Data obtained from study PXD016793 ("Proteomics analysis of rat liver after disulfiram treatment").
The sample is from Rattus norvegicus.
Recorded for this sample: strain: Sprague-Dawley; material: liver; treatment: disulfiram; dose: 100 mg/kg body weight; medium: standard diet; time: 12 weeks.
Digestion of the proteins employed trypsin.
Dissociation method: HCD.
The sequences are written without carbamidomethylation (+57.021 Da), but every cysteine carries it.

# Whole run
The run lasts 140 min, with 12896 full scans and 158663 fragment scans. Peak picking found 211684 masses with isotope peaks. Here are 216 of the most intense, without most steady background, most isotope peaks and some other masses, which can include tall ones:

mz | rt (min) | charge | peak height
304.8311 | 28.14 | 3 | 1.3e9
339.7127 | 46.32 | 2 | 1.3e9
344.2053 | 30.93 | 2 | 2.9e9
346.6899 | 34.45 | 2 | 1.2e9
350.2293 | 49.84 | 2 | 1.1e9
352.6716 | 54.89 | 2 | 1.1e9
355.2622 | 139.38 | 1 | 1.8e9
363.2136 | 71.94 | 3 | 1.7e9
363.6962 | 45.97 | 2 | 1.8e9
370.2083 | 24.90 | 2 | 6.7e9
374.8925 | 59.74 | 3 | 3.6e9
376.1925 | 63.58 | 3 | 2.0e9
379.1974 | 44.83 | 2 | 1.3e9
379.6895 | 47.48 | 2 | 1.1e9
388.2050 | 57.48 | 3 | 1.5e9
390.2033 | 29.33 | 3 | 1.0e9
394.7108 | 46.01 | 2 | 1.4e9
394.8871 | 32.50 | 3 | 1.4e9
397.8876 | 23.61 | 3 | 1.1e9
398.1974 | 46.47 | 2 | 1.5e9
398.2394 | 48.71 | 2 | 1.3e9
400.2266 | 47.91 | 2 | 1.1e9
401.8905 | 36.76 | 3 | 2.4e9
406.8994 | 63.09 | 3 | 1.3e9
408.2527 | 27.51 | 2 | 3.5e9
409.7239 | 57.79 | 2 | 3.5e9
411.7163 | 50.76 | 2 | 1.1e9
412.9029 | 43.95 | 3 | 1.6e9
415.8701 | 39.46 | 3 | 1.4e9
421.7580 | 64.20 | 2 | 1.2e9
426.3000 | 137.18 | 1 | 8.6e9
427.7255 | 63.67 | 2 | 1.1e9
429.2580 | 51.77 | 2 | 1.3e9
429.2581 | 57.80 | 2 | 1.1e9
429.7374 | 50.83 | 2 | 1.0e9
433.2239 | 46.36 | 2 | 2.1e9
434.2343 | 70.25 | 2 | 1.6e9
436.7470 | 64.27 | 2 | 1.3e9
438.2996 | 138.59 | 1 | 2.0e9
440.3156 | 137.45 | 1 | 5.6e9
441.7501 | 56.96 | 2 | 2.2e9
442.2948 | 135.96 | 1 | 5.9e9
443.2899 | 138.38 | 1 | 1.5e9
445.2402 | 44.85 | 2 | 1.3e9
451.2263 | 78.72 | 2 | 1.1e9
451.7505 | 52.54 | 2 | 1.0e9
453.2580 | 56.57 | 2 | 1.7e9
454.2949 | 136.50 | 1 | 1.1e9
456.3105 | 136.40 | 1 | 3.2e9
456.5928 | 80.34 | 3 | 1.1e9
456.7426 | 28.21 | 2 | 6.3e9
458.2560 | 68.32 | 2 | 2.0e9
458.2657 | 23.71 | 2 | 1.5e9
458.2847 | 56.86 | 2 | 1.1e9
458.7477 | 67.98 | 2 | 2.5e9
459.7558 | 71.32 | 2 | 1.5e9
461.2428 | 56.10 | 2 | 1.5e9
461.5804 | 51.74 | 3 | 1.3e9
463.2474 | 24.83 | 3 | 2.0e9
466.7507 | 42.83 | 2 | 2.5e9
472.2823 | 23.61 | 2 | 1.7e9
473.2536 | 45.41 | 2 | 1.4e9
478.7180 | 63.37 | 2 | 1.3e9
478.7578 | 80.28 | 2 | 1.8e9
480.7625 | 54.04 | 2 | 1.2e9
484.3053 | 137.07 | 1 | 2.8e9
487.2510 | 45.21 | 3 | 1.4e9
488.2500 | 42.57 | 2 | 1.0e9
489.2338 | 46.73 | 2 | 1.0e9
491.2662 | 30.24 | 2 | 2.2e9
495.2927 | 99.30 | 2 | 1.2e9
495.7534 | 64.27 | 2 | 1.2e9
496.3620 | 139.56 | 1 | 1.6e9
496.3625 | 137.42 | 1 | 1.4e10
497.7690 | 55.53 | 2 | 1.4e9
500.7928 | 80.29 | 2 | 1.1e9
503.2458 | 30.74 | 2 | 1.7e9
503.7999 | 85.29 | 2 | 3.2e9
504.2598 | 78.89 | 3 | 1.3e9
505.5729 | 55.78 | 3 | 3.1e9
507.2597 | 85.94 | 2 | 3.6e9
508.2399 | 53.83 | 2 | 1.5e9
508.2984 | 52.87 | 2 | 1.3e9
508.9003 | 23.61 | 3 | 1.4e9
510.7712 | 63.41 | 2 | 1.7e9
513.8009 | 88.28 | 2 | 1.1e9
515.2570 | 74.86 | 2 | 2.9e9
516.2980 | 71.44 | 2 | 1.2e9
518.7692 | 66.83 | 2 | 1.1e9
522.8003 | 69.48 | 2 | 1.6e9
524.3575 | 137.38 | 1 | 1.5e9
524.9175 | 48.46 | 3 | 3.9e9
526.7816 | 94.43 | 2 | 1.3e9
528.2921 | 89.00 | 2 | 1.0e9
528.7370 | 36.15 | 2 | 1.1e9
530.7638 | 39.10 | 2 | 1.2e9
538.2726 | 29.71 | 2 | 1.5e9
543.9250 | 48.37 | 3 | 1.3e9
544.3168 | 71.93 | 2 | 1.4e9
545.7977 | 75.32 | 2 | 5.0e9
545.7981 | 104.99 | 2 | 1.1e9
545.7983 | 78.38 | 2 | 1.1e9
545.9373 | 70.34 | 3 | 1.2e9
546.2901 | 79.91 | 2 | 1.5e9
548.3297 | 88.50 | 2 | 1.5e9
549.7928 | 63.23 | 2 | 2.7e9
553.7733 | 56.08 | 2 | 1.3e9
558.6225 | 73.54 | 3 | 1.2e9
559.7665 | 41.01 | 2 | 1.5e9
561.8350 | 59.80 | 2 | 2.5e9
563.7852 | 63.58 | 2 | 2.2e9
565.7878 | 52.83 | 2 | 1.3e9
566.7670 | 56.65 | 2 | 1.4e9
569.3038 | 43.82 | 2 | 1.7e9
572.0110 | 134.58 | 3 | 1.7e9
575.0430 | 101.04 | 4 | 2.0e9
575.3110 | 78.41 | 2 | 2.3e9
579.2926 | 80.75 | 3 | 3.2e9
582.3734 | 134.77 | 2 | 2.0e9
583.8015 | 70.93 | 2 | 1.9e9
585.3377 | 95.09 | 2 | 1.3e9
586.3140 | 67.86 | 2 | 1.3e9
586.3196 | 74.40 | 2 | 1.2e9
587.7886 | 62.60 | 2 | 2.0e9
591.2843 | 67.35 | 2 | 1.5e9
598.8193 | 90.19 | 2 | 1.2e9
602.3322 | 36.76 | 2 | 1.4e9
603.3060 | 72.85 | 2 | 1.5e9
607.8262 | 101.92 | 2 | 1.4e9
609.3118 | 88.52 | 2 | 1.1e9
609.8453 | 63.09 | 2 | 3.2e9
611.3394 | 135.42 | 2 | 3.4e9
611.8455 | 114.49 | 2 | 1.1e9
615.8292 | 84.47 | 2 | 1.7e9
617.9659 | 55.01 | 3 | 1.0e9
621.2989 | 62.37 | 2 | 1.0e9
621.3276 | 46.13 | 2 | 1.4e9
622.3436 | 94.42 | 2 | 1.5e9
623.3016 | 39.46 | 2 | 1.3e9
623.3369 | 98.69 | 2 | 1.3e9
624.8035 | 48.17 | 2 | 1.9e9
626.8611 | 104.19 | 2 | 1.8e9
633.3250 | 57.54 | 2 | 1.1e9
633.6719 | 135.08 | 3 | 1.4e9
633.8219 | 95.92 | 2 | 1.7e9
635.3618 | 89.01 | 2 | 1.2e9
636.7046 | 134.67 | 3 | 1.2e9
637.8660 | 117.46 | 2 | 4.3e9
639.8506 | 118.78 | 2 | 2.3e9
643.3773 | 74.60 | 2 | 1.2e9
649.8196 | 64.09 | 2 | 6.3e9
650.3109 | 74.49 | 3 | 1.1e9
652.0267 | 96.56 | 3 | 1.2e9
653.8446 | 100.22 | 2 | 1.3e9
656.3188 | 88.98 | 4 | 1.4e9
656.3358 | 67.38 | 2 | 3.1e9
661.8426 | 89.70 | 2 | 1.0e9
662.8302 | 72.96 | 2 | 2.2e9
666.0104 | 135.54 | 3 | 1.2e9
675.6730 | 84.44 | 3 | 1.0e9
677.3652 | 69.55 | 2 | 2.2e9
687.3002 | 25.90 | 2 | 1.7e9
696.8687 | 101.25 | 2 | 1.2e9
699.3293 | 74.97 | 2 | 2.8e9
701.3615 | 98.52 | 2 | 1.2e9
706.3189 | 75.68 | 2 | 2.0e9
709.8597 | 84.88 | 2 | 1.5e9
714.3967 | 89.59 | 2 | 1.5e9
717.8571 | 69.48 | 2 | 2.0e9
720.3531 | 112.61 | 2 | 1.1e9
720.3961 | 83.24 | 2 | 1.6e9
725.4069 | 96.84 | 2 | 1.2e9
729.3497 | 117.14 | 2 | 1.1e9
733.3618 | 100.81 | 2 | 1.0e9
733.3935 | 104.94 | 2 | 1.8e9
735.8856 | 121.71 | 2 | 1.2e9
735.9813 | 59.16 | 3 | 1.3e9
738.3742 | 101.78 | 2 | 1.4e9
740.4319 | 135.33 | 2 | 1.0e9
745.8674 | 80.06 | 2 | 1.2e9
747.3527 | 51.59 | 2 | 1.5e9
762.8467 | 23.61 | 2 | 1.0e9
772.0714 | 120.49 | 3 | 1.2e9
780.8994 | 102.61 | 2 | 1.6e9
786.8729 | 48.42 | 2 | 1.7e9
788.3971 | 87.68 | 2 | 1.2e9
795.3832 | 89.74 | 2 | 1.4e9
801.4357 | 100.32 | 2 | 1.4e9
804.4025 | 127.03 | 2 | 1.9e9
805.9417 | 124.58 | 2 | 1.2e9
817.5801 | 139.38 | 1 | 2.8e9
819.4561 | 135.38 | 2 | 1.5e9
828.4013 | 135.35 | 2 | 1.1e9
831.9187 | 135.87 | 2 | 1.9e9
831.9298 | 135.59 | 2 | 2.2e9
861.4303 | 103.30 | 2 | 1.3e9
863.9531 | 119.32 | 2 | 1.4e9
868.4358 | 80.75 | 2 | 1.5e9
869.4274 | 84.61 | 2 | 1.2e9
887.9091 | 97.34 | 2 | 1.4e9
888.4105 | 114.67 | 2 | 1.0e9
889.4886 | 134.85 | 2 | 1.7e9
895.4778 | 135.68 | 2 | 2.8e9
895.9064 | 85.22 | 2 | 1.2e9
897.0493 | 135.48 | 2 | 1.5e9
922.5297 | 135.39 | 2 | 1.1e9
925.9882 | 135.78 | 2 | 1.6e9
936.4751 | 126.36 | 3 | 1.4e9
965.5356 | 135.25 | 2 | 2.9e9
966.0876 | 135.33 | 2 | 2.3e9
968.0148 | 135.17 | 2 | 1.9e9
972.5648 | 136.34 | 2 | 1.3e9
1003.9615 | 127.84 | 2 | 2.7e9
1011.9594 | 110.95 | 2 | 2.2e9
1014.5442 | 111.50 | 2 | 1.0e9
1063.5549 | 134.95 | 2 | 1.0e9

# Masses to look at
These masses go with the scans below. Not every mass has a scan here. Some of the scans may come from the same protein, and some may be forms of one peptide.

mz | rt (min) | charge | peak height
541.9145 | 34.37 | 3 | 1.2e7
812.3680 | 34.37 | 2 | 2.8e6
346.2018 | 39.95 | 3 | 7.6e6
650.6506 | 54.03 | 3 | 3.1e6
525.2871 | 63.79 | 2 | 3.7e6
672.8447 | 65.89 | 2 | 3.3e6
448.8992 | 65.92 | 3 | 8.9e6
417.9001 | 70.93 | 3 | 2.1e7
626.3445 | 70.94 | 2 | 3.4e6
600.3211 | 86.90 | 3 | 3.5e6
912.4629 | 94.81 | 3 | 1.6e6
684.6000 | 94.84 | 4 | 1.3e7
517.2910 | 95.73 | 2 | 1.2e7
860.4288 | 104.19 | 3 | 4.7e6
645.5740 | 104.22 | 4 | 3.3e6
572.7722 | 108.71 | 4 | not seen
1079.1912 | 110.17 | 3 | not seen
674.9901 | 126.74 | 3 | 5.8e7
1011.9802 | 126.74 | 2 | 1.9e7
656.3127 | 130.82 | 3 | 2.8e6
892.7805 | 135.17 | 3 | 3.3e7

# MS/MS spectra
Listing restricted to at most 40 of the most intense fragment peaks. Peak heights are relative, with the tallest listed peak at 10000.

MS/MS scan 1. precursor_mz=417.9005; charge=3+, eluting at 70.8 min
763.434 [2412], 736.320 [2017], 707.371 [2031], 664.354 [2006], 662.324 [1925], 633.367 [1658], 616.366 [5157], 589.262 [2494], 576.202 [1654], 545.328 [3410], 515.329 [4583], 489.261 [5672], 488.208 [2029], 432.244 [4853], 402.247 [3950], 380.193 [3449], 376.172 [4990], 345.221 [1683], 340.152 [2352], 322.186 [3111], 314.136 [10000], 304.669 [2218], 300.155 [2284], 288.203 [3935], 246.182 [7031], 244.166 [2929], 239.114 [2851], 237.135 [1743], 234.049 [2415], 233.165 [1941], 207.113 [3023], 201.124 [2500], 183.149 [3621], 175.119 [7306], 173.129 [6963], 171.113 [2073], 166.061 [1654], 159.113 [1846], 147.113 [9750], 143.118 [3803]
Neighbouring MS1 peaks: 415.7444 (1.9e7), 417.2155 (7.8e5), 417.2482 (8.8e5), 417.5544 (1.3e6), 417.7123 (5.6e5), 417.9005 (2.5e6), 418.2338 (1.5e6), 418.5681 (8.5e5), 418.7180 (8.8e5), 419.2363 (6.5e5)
Candidate: HTHLFALGEVK - confident
Explained peaks:
- y1, 147.11
- b2, 239.11
- y2, 246.18
- int(LGE), 300.16
- b3, 376.17
- y4, 432.24
- b4, 489.26
- y5, 545.33
- y6, 616.37
- y7, 763.43

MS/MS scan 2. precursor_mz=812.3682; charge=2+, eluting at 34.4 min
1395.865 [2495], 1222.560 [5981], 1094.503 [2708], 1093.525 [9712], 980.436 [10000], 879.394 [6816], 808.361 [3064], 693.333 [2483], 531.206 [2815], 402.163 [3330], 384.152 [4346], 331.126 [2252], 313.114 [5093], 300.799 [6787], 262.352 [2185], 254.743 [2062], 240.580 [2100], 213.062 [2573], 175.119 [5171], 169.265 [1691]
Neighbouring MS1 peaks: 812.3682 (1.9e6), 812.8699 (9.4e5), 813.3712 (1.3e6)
Candidate: ESNAELTADCETKR - confident
Explained peaks:
- y1, 175.12
- b3-H2O, 313.11
- b3, 331.13
- b4-H2O, 384.15
- b4, 402.16
- b5, 531.21
- y5, 693.33
- y6, 808.36
- y7, 879.39
- y8, 980.44
- y9, 1093.53
- y10, 1222.56

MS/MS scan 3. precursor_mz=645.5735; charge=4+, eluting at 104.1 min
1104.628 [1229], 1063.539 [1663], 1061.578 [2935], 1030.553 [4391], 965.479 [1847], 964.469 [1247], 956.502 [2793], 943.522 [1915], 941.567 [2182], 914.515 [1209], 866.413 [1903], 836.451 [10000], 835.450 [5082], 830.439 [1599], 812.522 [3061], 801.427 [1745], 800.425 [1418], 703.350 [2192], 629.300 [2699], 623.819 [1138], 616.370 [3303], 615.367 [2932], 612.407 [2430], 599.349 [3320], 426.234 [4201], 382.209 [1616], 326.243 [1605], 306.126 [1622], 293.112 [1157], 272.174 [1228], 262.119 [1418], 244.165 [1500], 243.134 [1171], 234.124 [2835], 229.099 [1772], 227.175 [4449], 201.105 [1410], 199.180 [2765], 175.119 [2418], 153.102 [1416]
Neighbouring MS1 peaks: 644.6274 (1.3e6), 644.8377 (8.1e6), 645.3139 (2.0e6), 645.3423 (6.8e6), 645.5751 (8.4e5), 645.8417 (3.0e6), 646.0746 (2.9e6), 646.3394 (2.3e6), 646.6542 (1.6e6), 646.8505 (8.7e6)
Candidate: DVQKPYVVELEVLDGHEPDGGQR - possible
Explained peaks:
- y1, 175.12
- y6, 629.30
- b7, 830.44
- y16-H2O++, 866.41

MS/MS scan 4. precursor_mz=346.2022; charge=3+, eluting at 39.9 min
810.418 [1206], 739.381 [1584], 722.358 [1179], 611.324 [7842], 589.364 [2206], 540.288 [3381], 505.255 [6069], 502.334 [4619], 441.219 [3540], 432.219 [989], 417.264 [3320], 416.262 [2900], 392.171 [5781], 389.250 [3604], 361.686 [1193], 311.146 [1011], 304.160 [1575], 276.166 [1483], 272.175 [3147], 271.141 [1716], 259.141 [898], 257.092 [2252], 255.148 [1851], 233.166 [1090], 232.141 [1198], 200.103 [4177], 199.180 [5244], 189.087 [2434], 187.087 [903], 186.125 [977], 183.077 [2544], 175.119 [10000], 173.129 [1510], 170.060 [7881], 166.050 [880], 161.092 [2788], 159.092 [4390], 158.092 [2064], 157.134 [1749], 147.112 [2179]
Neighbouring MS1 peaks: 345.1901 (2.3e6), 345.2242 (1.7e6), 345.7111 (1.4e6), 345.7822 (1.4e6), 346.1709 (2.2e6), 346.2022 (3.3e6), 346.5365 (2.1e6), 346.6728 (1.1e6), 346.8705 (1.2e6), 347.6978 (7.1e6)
Candidate: LLAQAVHER - confident
Explained peaks:
- y1-NH3, 158.09
- y1, 175.12
- a2, 199.18
- int(AQA), 271.14
- y2, 304.16
- y6-NH3++, 361.69
- y3, 441.22
- y4, 540.29
- y5, 611.32
- y6-NH3, 722.36
- y6, 739.38
- y7, 810.42

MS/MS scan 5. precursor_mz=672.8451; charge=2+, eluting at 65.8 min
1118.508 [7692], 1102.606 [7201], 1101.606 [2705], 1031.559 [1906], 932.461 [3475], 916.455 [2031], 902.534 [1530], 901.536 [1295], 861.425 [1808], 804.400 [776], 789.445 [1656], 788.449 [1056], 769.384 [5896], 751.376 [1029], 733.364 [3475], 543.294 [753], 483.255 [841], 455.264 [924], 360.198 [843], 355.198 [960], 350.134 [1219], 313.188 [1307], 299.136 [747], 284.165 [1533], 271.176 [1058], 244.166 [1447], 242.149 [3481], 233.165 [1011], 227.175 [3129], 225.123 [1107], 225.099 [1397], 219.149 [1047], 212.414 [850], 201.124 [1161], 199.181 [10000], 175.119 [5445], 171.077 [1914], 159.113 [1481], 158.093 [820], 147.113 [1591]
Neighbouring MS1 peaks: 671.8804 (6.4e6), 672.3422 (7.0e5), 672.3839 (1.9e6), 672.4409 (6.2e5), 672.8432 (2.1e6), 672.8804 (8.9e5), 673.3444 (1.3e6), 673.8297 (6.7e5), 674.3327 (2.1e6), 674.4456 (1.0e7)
Candidate: LISDFPEATSHK - probable
Explained peaks:
- y1, 147.11
- a2, 199.18
- b2, 227.18
- int(SDF), 350.13
- y5, 543.29
- y7-H2O, 751.38
- y7, 769.38
- y8, 916.46
- y10, 1118.51

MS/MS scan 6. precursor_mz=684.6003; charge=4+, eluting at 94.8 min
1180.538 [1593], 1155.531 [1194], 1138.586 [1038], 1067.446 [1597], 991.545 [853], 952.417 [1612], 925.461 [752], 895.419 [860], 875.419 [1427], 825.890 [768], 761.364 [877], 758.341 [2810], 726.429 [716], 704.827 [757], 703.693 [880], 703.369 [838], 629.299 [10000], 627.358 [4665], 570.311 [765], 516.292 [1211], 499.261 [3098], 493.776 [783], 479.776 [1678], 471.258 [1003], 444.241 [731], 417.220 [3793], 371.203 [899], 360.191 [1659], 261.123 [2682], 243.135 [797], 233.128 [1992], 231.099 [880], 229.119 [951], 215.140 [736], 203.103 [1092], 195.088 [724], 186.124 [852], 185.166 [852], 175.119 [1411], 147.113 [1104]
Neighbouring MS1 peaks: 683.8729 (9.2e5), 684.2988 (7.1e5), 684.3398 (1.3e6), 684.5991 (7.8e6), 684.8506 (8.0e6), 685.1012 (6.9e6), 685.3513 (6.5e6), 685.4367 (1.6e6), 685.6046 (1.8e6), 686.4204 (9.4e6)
Candidate: RDVQKPYVVELEVLDGHEPDGGQR - confident
Explained peaks:
- y1, 175.12
- int(GH), 195.09
- int(EL-CO), 215.14
- int(VE), 229.12
- int(PY-CO), 233.13
- int(EL), 243.14
- int(PY), 261.12
- int(PYV), 360.19
- b3, 371.20
- y4, 417.22
- b7++, 444.24
- int(DVQK), 471.26
- b8++, 493.78
- b4, 499.26
- b5, 627.36
- y6, 629.30
- y13++, 704.83
- y7, 758.34
- y14++, 761.36
- y15++, 825.89
- y16++, 875.42
- y9, 952.42
- y10, 1067.45
- y11, 1180.54

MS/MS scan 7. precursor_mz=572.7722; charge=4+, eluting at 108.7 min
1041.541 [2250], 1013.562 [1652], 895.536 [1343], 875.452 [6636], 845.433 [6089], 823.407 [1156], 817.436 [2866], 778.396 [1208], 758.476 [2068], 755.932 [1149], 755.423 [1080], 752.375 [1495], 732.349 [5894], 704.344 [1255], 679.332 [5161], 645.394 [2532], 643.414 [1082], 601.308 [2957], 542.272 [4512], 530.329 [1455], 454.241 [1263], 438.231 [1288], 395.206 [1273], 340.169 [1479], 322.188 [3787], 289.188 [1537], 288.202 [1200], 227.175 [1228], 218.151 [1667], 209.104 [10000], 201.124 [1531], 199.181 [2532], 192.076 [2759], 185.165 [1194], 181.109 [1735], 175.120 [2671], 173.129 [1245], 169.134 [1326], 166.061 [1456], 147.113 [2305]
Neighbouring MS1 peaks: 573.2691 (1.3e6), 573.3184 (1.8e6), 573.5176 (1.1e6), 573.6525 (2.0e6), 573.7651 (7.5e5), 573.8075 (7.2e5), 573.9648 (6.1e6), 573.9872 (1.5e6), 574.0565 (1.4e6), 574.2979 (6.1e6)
Candidate: no confident match
Several fragments fit a peptide of similar m/z: AHLLADMAHISGLVAAK, charge 3, m/z 573.32; its peaks: y1 147.11, b2 209.10, y2 218.15, y3 289.19, b3 322.19, y7 645.39, b7 752.38, y8 758.48, y9 895.54

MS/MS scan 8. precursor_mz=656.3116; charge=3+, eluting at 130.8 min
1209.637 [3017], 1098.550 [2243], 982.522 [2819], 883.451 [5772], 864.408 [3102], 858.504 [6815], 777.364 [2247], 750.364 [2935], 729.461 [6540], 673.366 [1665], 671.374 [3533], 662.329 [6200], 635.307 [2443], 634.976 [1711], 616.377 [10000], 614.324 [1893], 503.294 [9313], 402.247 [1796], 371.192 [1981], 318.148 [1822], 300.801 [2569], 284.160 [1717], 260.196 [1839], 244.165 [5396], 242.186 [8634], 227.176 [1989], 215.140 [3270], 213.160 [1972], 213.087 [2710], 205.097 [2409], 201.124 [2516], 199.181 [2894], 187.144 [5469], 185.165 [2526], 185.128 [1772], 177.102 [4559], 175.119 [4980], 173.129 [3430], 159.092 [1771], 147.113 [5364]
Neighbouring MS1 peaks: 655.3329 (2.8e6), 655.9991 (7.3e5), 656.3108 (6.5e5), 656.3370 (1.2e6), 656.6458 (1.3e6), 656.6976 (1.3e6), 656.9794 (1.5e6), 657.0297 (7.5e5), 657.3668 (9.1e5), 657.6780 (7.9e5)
Candidate: GFAVM[+15.9949]ALAYYNYDDLPK - probable
Explained peaks:
- y1, 147.11
- a2, 177.10
- b2, 205.10
- y2, 244.17
- prec-CH4SO+++, 634.98
- prec-CH4SO+++ isotope, 635.31
- y6, 750.36
- y7, 864.41
Probably co-isolated: NSLKDLPDVQELITQVR, charge 3, m/z 656.70; its peaks: y1 175.12, y3 402.25, y4 503.29, y5 616.38, b6 671.37, y6 729.46, y7 858.50, b8 883.45, b9 982.52

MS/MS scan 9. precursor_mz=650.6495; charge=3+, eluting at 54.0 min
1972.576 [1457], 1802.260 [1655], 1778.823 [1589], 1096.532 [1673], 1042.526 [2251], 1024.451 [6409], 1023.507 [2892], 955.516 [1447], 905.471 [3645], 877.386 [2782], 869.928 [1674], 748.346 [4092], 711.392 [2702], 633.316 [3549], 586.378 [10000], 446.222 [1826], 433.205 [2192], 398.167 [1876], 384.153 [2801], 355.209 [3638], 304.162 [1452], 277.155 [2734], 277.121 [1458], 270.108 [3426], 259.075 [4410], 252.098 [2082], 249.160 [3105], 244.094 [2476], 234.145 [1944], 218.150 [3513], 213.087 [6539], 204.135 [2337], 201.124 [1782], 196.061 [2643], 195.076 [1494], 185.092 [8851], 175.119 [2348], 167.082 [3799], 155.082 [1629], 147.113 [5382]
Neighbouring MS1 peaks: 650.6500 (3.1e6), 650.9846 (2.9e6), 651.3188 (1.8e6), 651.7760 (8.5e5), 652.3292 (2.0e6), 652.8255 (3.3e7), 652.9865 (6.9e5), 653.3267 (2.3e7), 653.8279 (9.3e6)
Candidate: DPGNEQGPIHGHGWLHAK - confident
Explained peaks:
- y1, 147.11
- a2, 185.09
- b2-H2O, 195.08
- y2-NH3, 201.12
- b2, 213.09
- y2, 218.15
- b3-H2O, 252.10
- b3, 270.11
- y3, 355.21
- b4, 384.15
- int(PGNE), 398.17
- y6, 711.39
- y8, 905.47
- y9, 1042.53

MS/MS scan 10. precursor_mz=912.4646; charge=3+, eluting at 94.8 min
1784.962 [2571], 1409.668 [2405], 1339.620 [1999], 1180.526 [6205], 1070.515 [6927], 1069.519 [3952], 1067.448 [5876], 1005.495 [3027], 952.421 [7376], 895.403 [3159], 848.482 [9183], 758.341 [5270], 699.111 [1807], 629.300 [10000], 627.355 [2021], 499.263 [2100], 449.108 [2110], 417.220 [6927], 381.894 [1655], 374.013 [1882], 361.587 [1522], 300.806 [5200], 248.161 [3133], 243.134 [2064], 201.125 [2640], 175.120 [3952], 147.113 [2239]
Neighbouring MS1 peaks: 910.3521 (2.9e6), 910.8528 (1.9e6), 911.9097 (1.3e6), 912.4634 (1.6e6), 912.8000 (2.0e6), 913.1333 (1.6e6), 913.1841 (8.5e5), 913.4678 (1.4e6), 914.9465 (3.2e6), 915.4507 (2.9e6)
The same neutral mass as scan 6, in a different charge state and at about the same time. Recurring here: scan 6's b5, y1, y4, y6, y7, y9, y10 and y11.
Candidate: RDVQKPYVVELEVLDGHEPDGGQR - probable
Explained peaks:
- y1, 175.12
- int(EL), 243.13
- y4, 417.22
- b4, 499.26
- b5, 627.36
- y6, 629.30
- y7, 758.34
- y8, 895.40
- y9, 952.42
- y10, 1067.45
- y11, 1180.53

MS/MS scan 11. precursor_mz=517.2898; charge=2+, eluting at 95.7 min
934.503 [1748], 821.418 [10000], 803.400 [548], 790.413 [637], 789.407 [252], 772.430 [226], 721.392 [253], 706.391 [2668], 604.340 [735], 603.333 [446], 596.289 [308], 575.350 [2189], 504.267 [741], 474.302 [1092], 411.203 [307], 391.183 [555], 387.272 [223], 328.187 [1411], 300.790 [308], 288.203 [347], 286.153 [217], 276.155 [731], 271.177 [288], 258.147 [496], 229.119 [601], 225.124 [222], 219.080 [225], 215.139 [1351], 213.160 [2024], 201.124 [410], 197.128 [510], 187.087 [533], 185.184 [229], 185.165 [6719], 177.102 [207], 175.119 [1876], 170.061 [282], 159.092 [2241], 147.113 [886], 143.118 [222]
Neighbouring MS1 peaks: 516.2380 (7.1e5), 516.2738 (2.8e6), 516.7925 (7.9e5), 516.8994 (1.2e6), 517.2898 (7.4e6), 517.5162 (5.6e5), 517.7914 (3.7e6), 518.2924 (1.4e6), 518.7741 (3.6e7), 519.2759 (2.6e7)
Candidate: VLDMTSVIR - confident
Explained peaks:
- y1, 175.12
- a2, 185.17
- int(LD-CO), 201.12
- b2, 213.16
- int(LD), 229.12
- y2-NH3, 271.18
- y2, 288.20
- b3, 328.19
- y3, 387.27
- y4, 474.30
- y5, 575.35
- y6, 706.39
- y7, 821.42
- y8, 934.50

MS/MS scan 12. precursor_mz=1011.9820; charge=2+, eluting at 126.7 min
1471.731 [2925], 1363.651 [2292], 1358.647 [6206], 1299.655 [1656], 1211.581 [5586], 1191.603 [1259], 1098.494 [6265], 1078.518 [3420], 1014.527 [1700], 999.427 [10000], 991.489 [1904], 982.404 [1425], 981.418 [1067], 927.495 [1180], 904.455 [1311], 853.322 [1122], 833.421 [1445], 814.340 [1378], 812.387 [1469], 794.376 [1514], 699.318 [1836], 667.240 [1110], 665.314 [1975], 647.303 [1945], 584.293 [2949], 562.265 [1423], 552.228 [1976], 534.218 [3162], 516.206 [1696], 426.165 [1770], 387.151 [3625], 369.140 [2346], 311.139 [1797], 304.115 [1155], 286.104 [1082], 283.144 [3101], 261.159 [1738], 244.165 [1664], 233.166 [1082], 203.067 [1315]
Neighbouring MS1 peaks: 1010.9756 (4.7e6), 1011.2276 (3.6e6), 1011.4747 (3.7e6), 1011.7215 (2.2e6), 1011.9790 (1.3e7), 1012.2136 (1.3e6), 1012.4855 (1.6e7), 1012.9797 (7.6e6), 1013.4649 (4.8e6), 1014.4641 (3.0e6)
Candidate: SDTTFLFLVGQDDHNWK - confident
Explained peaks:
- b2, 203.07
- int(FL-CO), 233.17
- int(FL), 261.16
- b3-H2O, 286.10
- b3, 304.12
- b4-H2O, 387.15
- b5-H2O, 534.22
- b5, 552.23
- y4, 584.29
- b6-H2O, 647.30
- b6, 665.31
- y5, 699.32
- b7-H2O, 794.38
- b7, 812.39
- y6, 814.34
- y8-H2O, 981.42
- y8-NH3, 982.40
- y8, 999.43
- y9, 1098.49
- b11-H2O, 1191.60
- y10, 1211.58
- y11, 1358.65
- y12, 1471.73

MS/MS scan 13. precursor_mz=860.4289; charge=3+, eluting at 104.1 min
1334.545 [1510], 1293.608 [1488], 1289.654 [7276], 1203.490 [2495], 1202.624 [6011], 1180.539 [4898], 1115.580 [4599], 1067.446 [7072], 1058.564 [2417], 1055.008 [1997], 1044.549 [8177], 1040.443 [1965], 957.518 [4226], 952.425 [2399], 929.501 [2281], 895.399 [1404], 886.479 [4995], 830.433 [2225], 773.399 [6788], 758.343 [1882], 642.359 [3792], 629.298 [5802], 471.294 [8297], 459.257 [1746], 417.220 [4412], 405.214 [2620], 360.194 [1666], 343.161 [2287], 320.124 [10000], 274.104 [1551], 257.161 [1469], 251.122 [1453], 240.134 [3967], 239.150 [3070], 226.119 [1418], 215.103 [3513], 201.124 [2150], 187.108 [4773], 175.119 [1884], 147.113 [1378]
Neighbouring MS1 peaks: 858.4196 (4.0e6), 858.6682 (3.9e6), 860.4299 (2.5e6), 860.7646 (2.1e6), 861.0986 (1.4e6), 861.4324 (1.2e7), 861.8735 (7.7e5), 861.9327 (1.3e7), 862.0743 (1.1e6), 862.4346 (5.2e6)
Compared with scan 10, this peptide measures about 156.11 Da lighter. The peaks in common include scan 10's y1, y4, y6, y7, y8, y9, y10 and y11. Moved by the same mass: that scan's b4 to 343.16 (b3 here).
Candidate: DVQKPYVVELEVLDGHEPDGGQR - confident
Explained peaks:
- y1, 175.12
- a2, 187.11
- b2, 215.10
- b3, 343.16
- y3, 360.19
- y4, 417.22
- int(PYVV), 459.26
- y6, 629.30
- y7, 758.34
- b7, 830.43
- y8, 895.40
- b8, 929.50
- y9, 952.43
- y19++, 1055.01
- b9, 1058.56
- y10, 1067.45
- y11, 1180.54

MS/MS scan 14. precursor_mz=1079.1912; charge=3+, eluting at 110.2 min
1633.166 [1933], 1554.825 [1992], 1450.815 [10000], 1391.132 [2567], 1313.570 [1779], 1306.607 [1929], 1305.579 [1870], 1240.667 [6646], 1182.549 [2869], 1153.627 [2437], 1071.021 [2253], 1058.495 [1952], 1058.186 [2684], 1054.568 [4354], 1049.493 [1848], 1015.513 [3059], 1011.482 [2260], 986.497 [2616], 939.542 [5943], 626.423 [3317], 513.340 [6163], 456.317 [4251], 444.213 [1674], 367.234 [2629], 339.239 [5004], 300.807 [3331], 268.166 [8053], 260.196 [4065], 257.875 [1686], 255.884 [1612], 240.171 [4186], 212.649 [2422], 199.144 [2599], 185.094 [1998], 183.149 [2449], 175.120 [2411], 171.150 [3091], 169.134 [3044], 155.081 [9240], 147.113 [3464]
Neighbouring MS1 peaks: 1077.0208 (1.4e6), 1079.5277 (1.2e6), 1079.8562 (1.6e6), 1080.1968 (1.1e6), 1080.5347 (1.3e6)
Candidate: GPIVTNEYHCLGCM[+15.9949]HPISVDSPELGPVLK - confident
Explained peaks:
- y1, 147.11
- b2, 155.08
- int(SP), 185.09
- a3, 240.17
- y2, 260.20
- b3, 268.17
- a4, 339.24
- b4, 367.23
- y4, 456.32
- y5, 513.34
- y6, 626.42
- y9, 939.54
- b9, 1011.48
- y10, 1054.57
- y11, 1153.63
- y12, 1240.67
- b23++, 1305.58
- y14, 1450.82

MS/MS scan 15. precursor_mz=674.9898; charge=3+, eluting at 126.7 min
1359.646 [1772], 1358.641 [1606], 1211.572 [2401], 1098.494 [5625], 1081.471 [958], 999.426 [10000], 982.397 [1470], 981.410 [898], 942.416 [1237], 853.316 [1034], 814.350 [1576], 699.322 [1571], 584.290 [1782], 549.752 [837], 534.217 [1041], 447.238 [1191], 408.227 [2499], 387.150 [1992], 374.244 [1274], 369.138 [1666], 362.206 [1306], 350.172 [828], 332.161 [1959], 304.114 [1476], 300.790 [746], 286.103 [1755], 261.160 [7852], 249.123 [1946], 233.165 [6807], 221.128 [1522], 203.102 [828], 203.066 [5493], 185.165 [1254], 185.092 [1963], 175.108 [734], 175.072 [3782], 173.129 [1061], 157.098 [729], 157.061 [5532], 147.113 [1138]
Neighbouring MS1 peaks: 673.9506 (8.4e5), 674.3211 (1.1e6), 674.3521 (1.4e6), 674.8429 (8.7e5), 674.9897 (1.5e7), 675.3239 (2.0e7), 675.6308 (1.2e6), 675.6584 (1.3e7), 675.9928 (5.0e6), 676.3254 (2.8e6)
The same neutral mass as scan 12, in a different charge state and at about the same time. Shared peaks include that scan's b3, y4, y5, y6, y8, y9, y10 and y11.
Candidate: SDTTFLFLVGQDDHNWK - confident
Explained peaks:
- y1, 147.11
- int(VG), 157.10
- a2, 175.07
- int(TT-CO), 175.11
- int(TT-H2O), 185.09
- b2, 203.07
- int(TT), 203.10
- int(TF-CO), 221.13
- int(FL-CO), 233.17
- int(TF), 249.12
- int(FL), 261.16
- b3-H2O, 286.10
- b3, 304.11
- int(TTF-H2O), 332.16
- int(TTF), 350.17
- int(TFL), 362.21
- int(LFL), 374.24
- b4-H2O, 387.15
- int(FLF), 408.23
- y3, 447.24
- b5-H2O, 534.22
- y9++, 549.75
- y4, 584.29
- y5, 699.32
- y6, 814.35
- y7, 942.42
- y8-H2O, 981.41
- y8-NH3, 982.40
- y8, 999.43
- y9-NH3, 1081.47
- y9, 1098.49
- y10, 1211.57
- y11, 1358.64
- y11 isotope, 1359.65

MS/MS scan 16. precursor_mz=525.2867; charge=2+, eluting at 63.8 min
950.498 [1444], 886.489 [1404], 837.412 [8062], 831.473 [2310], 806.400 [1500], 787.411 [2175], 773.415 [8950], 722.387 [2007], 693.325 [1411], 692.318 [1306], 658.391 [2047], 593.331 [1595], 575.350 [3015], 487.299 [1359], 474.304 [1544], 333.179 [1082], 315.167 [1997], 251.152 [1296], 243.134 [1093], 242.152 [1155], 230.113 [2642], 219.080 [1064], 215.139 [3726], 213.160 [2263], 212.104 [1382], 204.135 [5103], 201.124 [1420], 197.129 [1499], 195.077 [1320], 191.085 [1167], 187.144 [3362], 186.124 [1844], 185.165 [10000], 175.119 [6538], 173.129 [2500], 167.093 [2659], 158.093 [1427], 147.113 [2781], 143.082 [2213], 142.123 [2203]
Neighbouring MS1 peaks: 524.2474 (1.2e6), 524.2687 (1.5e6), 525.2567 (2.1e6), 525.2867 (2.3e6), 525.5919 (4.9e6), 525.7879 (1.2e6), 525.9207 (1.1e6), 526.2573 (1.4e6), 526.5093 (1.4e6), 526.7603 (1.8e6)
Compared with scan 11, this peptide measures about 15.99 Da heavier. Shared peaks include that scan's b2, y1, y4 and y5. Shifted by that mass: that scan's y6 to 722.39, y7 to 837.41, y8 to 950.50.
Candidate: VLDM[+15.9949]TSVIR - confident
Explained peaks:
- y1-NH3, 158.09
- y1, 175.12
- a2, 185.17
- b2, 213.16
- y4, 474.30
- y5, 575.35
- y6-CH4SO, 658.39
- y6, 722.39
- y7-CH4SO, 773.42
- y7, 837.41
- y8, 950.50

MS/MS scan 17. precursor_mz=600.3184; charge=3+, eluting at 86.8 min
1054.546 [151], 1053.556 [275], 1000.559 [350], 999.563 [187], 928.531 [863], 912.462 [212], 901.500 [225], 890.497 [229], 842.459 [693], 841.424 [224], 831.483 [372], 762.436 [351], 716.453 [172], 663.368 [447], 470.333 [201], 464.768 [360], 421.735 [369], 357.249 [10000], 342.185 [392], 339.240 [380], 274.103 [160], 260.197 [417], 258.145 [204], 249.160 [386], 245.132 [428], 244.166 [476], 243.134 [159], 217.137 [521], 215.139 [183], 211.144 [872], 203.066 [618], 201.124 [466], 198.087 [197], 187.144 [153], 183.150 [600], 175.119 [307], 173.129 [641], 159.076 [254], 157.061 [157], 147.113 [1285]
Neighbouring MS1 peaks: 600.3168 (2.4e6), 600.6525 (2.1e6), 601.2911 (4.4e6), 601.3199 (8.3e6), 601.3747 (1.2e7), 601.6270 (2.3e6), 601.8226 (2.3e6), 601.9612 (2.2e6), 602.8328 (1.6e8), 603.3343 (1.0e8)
Candidate: SGNQFVLYQVTEGTKK - probable
Explained peaks:
- y1, 147.11
- y6, 663.37
- y7, 762.44
- y8, 890.50
- y9, 1053.56

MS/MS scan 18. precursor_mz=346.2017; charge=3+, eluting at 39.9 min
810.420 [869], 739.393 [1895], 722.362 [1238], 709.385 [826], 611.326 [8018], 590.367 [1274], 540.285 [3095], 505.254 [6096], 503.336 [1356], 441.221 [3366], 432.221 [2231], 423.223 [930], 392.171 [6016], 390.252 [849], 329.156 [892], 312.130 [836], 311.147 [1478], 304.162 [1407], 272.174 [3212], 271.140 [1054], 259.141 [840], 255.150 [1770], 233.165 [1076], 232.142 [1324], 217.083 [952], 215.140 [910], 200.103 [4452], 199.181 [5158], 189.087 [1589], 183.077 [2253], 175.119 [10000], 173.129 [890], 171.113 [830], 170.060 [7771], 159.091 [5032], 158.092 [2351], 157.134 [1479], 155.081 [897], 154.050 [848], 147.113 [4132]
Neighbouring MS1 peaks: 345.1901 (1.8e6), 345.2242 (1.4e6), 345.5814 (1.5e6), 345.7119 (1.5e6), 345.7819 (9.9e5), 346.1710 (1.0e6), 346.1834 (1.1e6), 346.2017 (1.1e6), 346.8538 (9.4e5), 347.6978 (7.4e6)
The same precursor as scan 4 and at about the same time. Recurring here: that scan's y1, y2, y3, y4, y5 and y7.
Candidate: LLAQAVHER - confident
Explained peaks:
- y1-NH3, 158.09
- y1, 175.12
- a2, 199.18
- int(AQA), 271.14
- y2, 304.16
- y3, 441.22
- y4, 540.29
- y5, 611.33
- y6-NH3, 722.36
- y7, 810.42

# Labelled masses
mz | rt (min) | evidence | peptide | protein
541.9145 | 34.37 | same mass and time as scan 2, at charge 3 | ESNAELTADCETKR | Kng1
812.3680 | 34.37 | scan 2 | ESNAELTADCETKR | Kng1
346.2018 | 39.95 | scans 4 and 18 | LLAQAVHER | a variant or close relative of Acot2
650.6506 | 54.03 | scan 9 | DPGNEQGPIHGHGWLHAK | Kng1
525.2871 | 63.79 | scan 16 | VLDM[+15.9949]TSVIR | Kng1
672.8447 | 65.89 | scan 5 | LISDFPEATSHK | Kng1
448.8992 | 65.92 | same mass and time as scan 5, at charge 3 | LISDFPEATSHK | Kng1
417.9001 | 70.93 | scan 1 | HTHLFALGEVK | Kng1
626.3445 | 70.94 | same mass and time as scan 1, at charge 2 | HTHLFALGEVK | Kng1
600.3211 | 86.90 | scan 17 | SGNQFVLYQVTEGTKK | Kng1
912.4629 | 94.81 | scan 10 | RDVQKPYVVELEVLDGHEPDGGQR | Acot2
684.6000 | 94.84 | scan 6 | RDVQKPYVVELEVLDGHEPDGGQR | Acot2
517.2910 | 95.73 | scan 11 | VLDMTSVIR | Kng1
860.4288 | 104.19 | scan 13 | DVQKPYVVELEVLDGHEPDGGQR | Acot2
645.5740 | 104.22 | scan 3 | DVQKPYVVELEVLDGHEPDGGQR (uncertain) | Acot2, if the peptide is right
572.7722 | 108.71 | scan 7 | no label | -
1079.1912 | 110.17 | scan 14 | GPIVTNEYHCLGCM[+15.9949]HPISVDSPELGPVLK | Kng1
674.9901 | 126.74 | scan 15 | SDTTFLFLVGQDDHNWK | Acot2 (or a close relative)
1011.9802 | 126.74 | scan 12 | SDTTFLFLVGQDDHNWK | Acot2 (or a close relative)
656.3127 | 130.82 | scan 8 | GFAVM[+15.9949]ALAYYNYDDLPK | Acot2 (or a close relative)
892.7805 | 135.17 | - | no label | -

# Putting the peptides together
- Scans 1, 2, 5, 9, 11, 14, 16 and 17: 7 peptides of Kininogen-1 (Kng1, P08934). These scans cover residues 50-65, 133-161, 173-183, 331-344, 372-380, 415-432 and 597-608 of its 639 residues.
- Scans 4, 6, 8, 10, 12, 13, 15 and 18: 5 peptides of Acyl-coenzyme A thioesterase 2, mitochondrial (Acot2, O55171) or of its close relatives. Scan 3 may belong here too.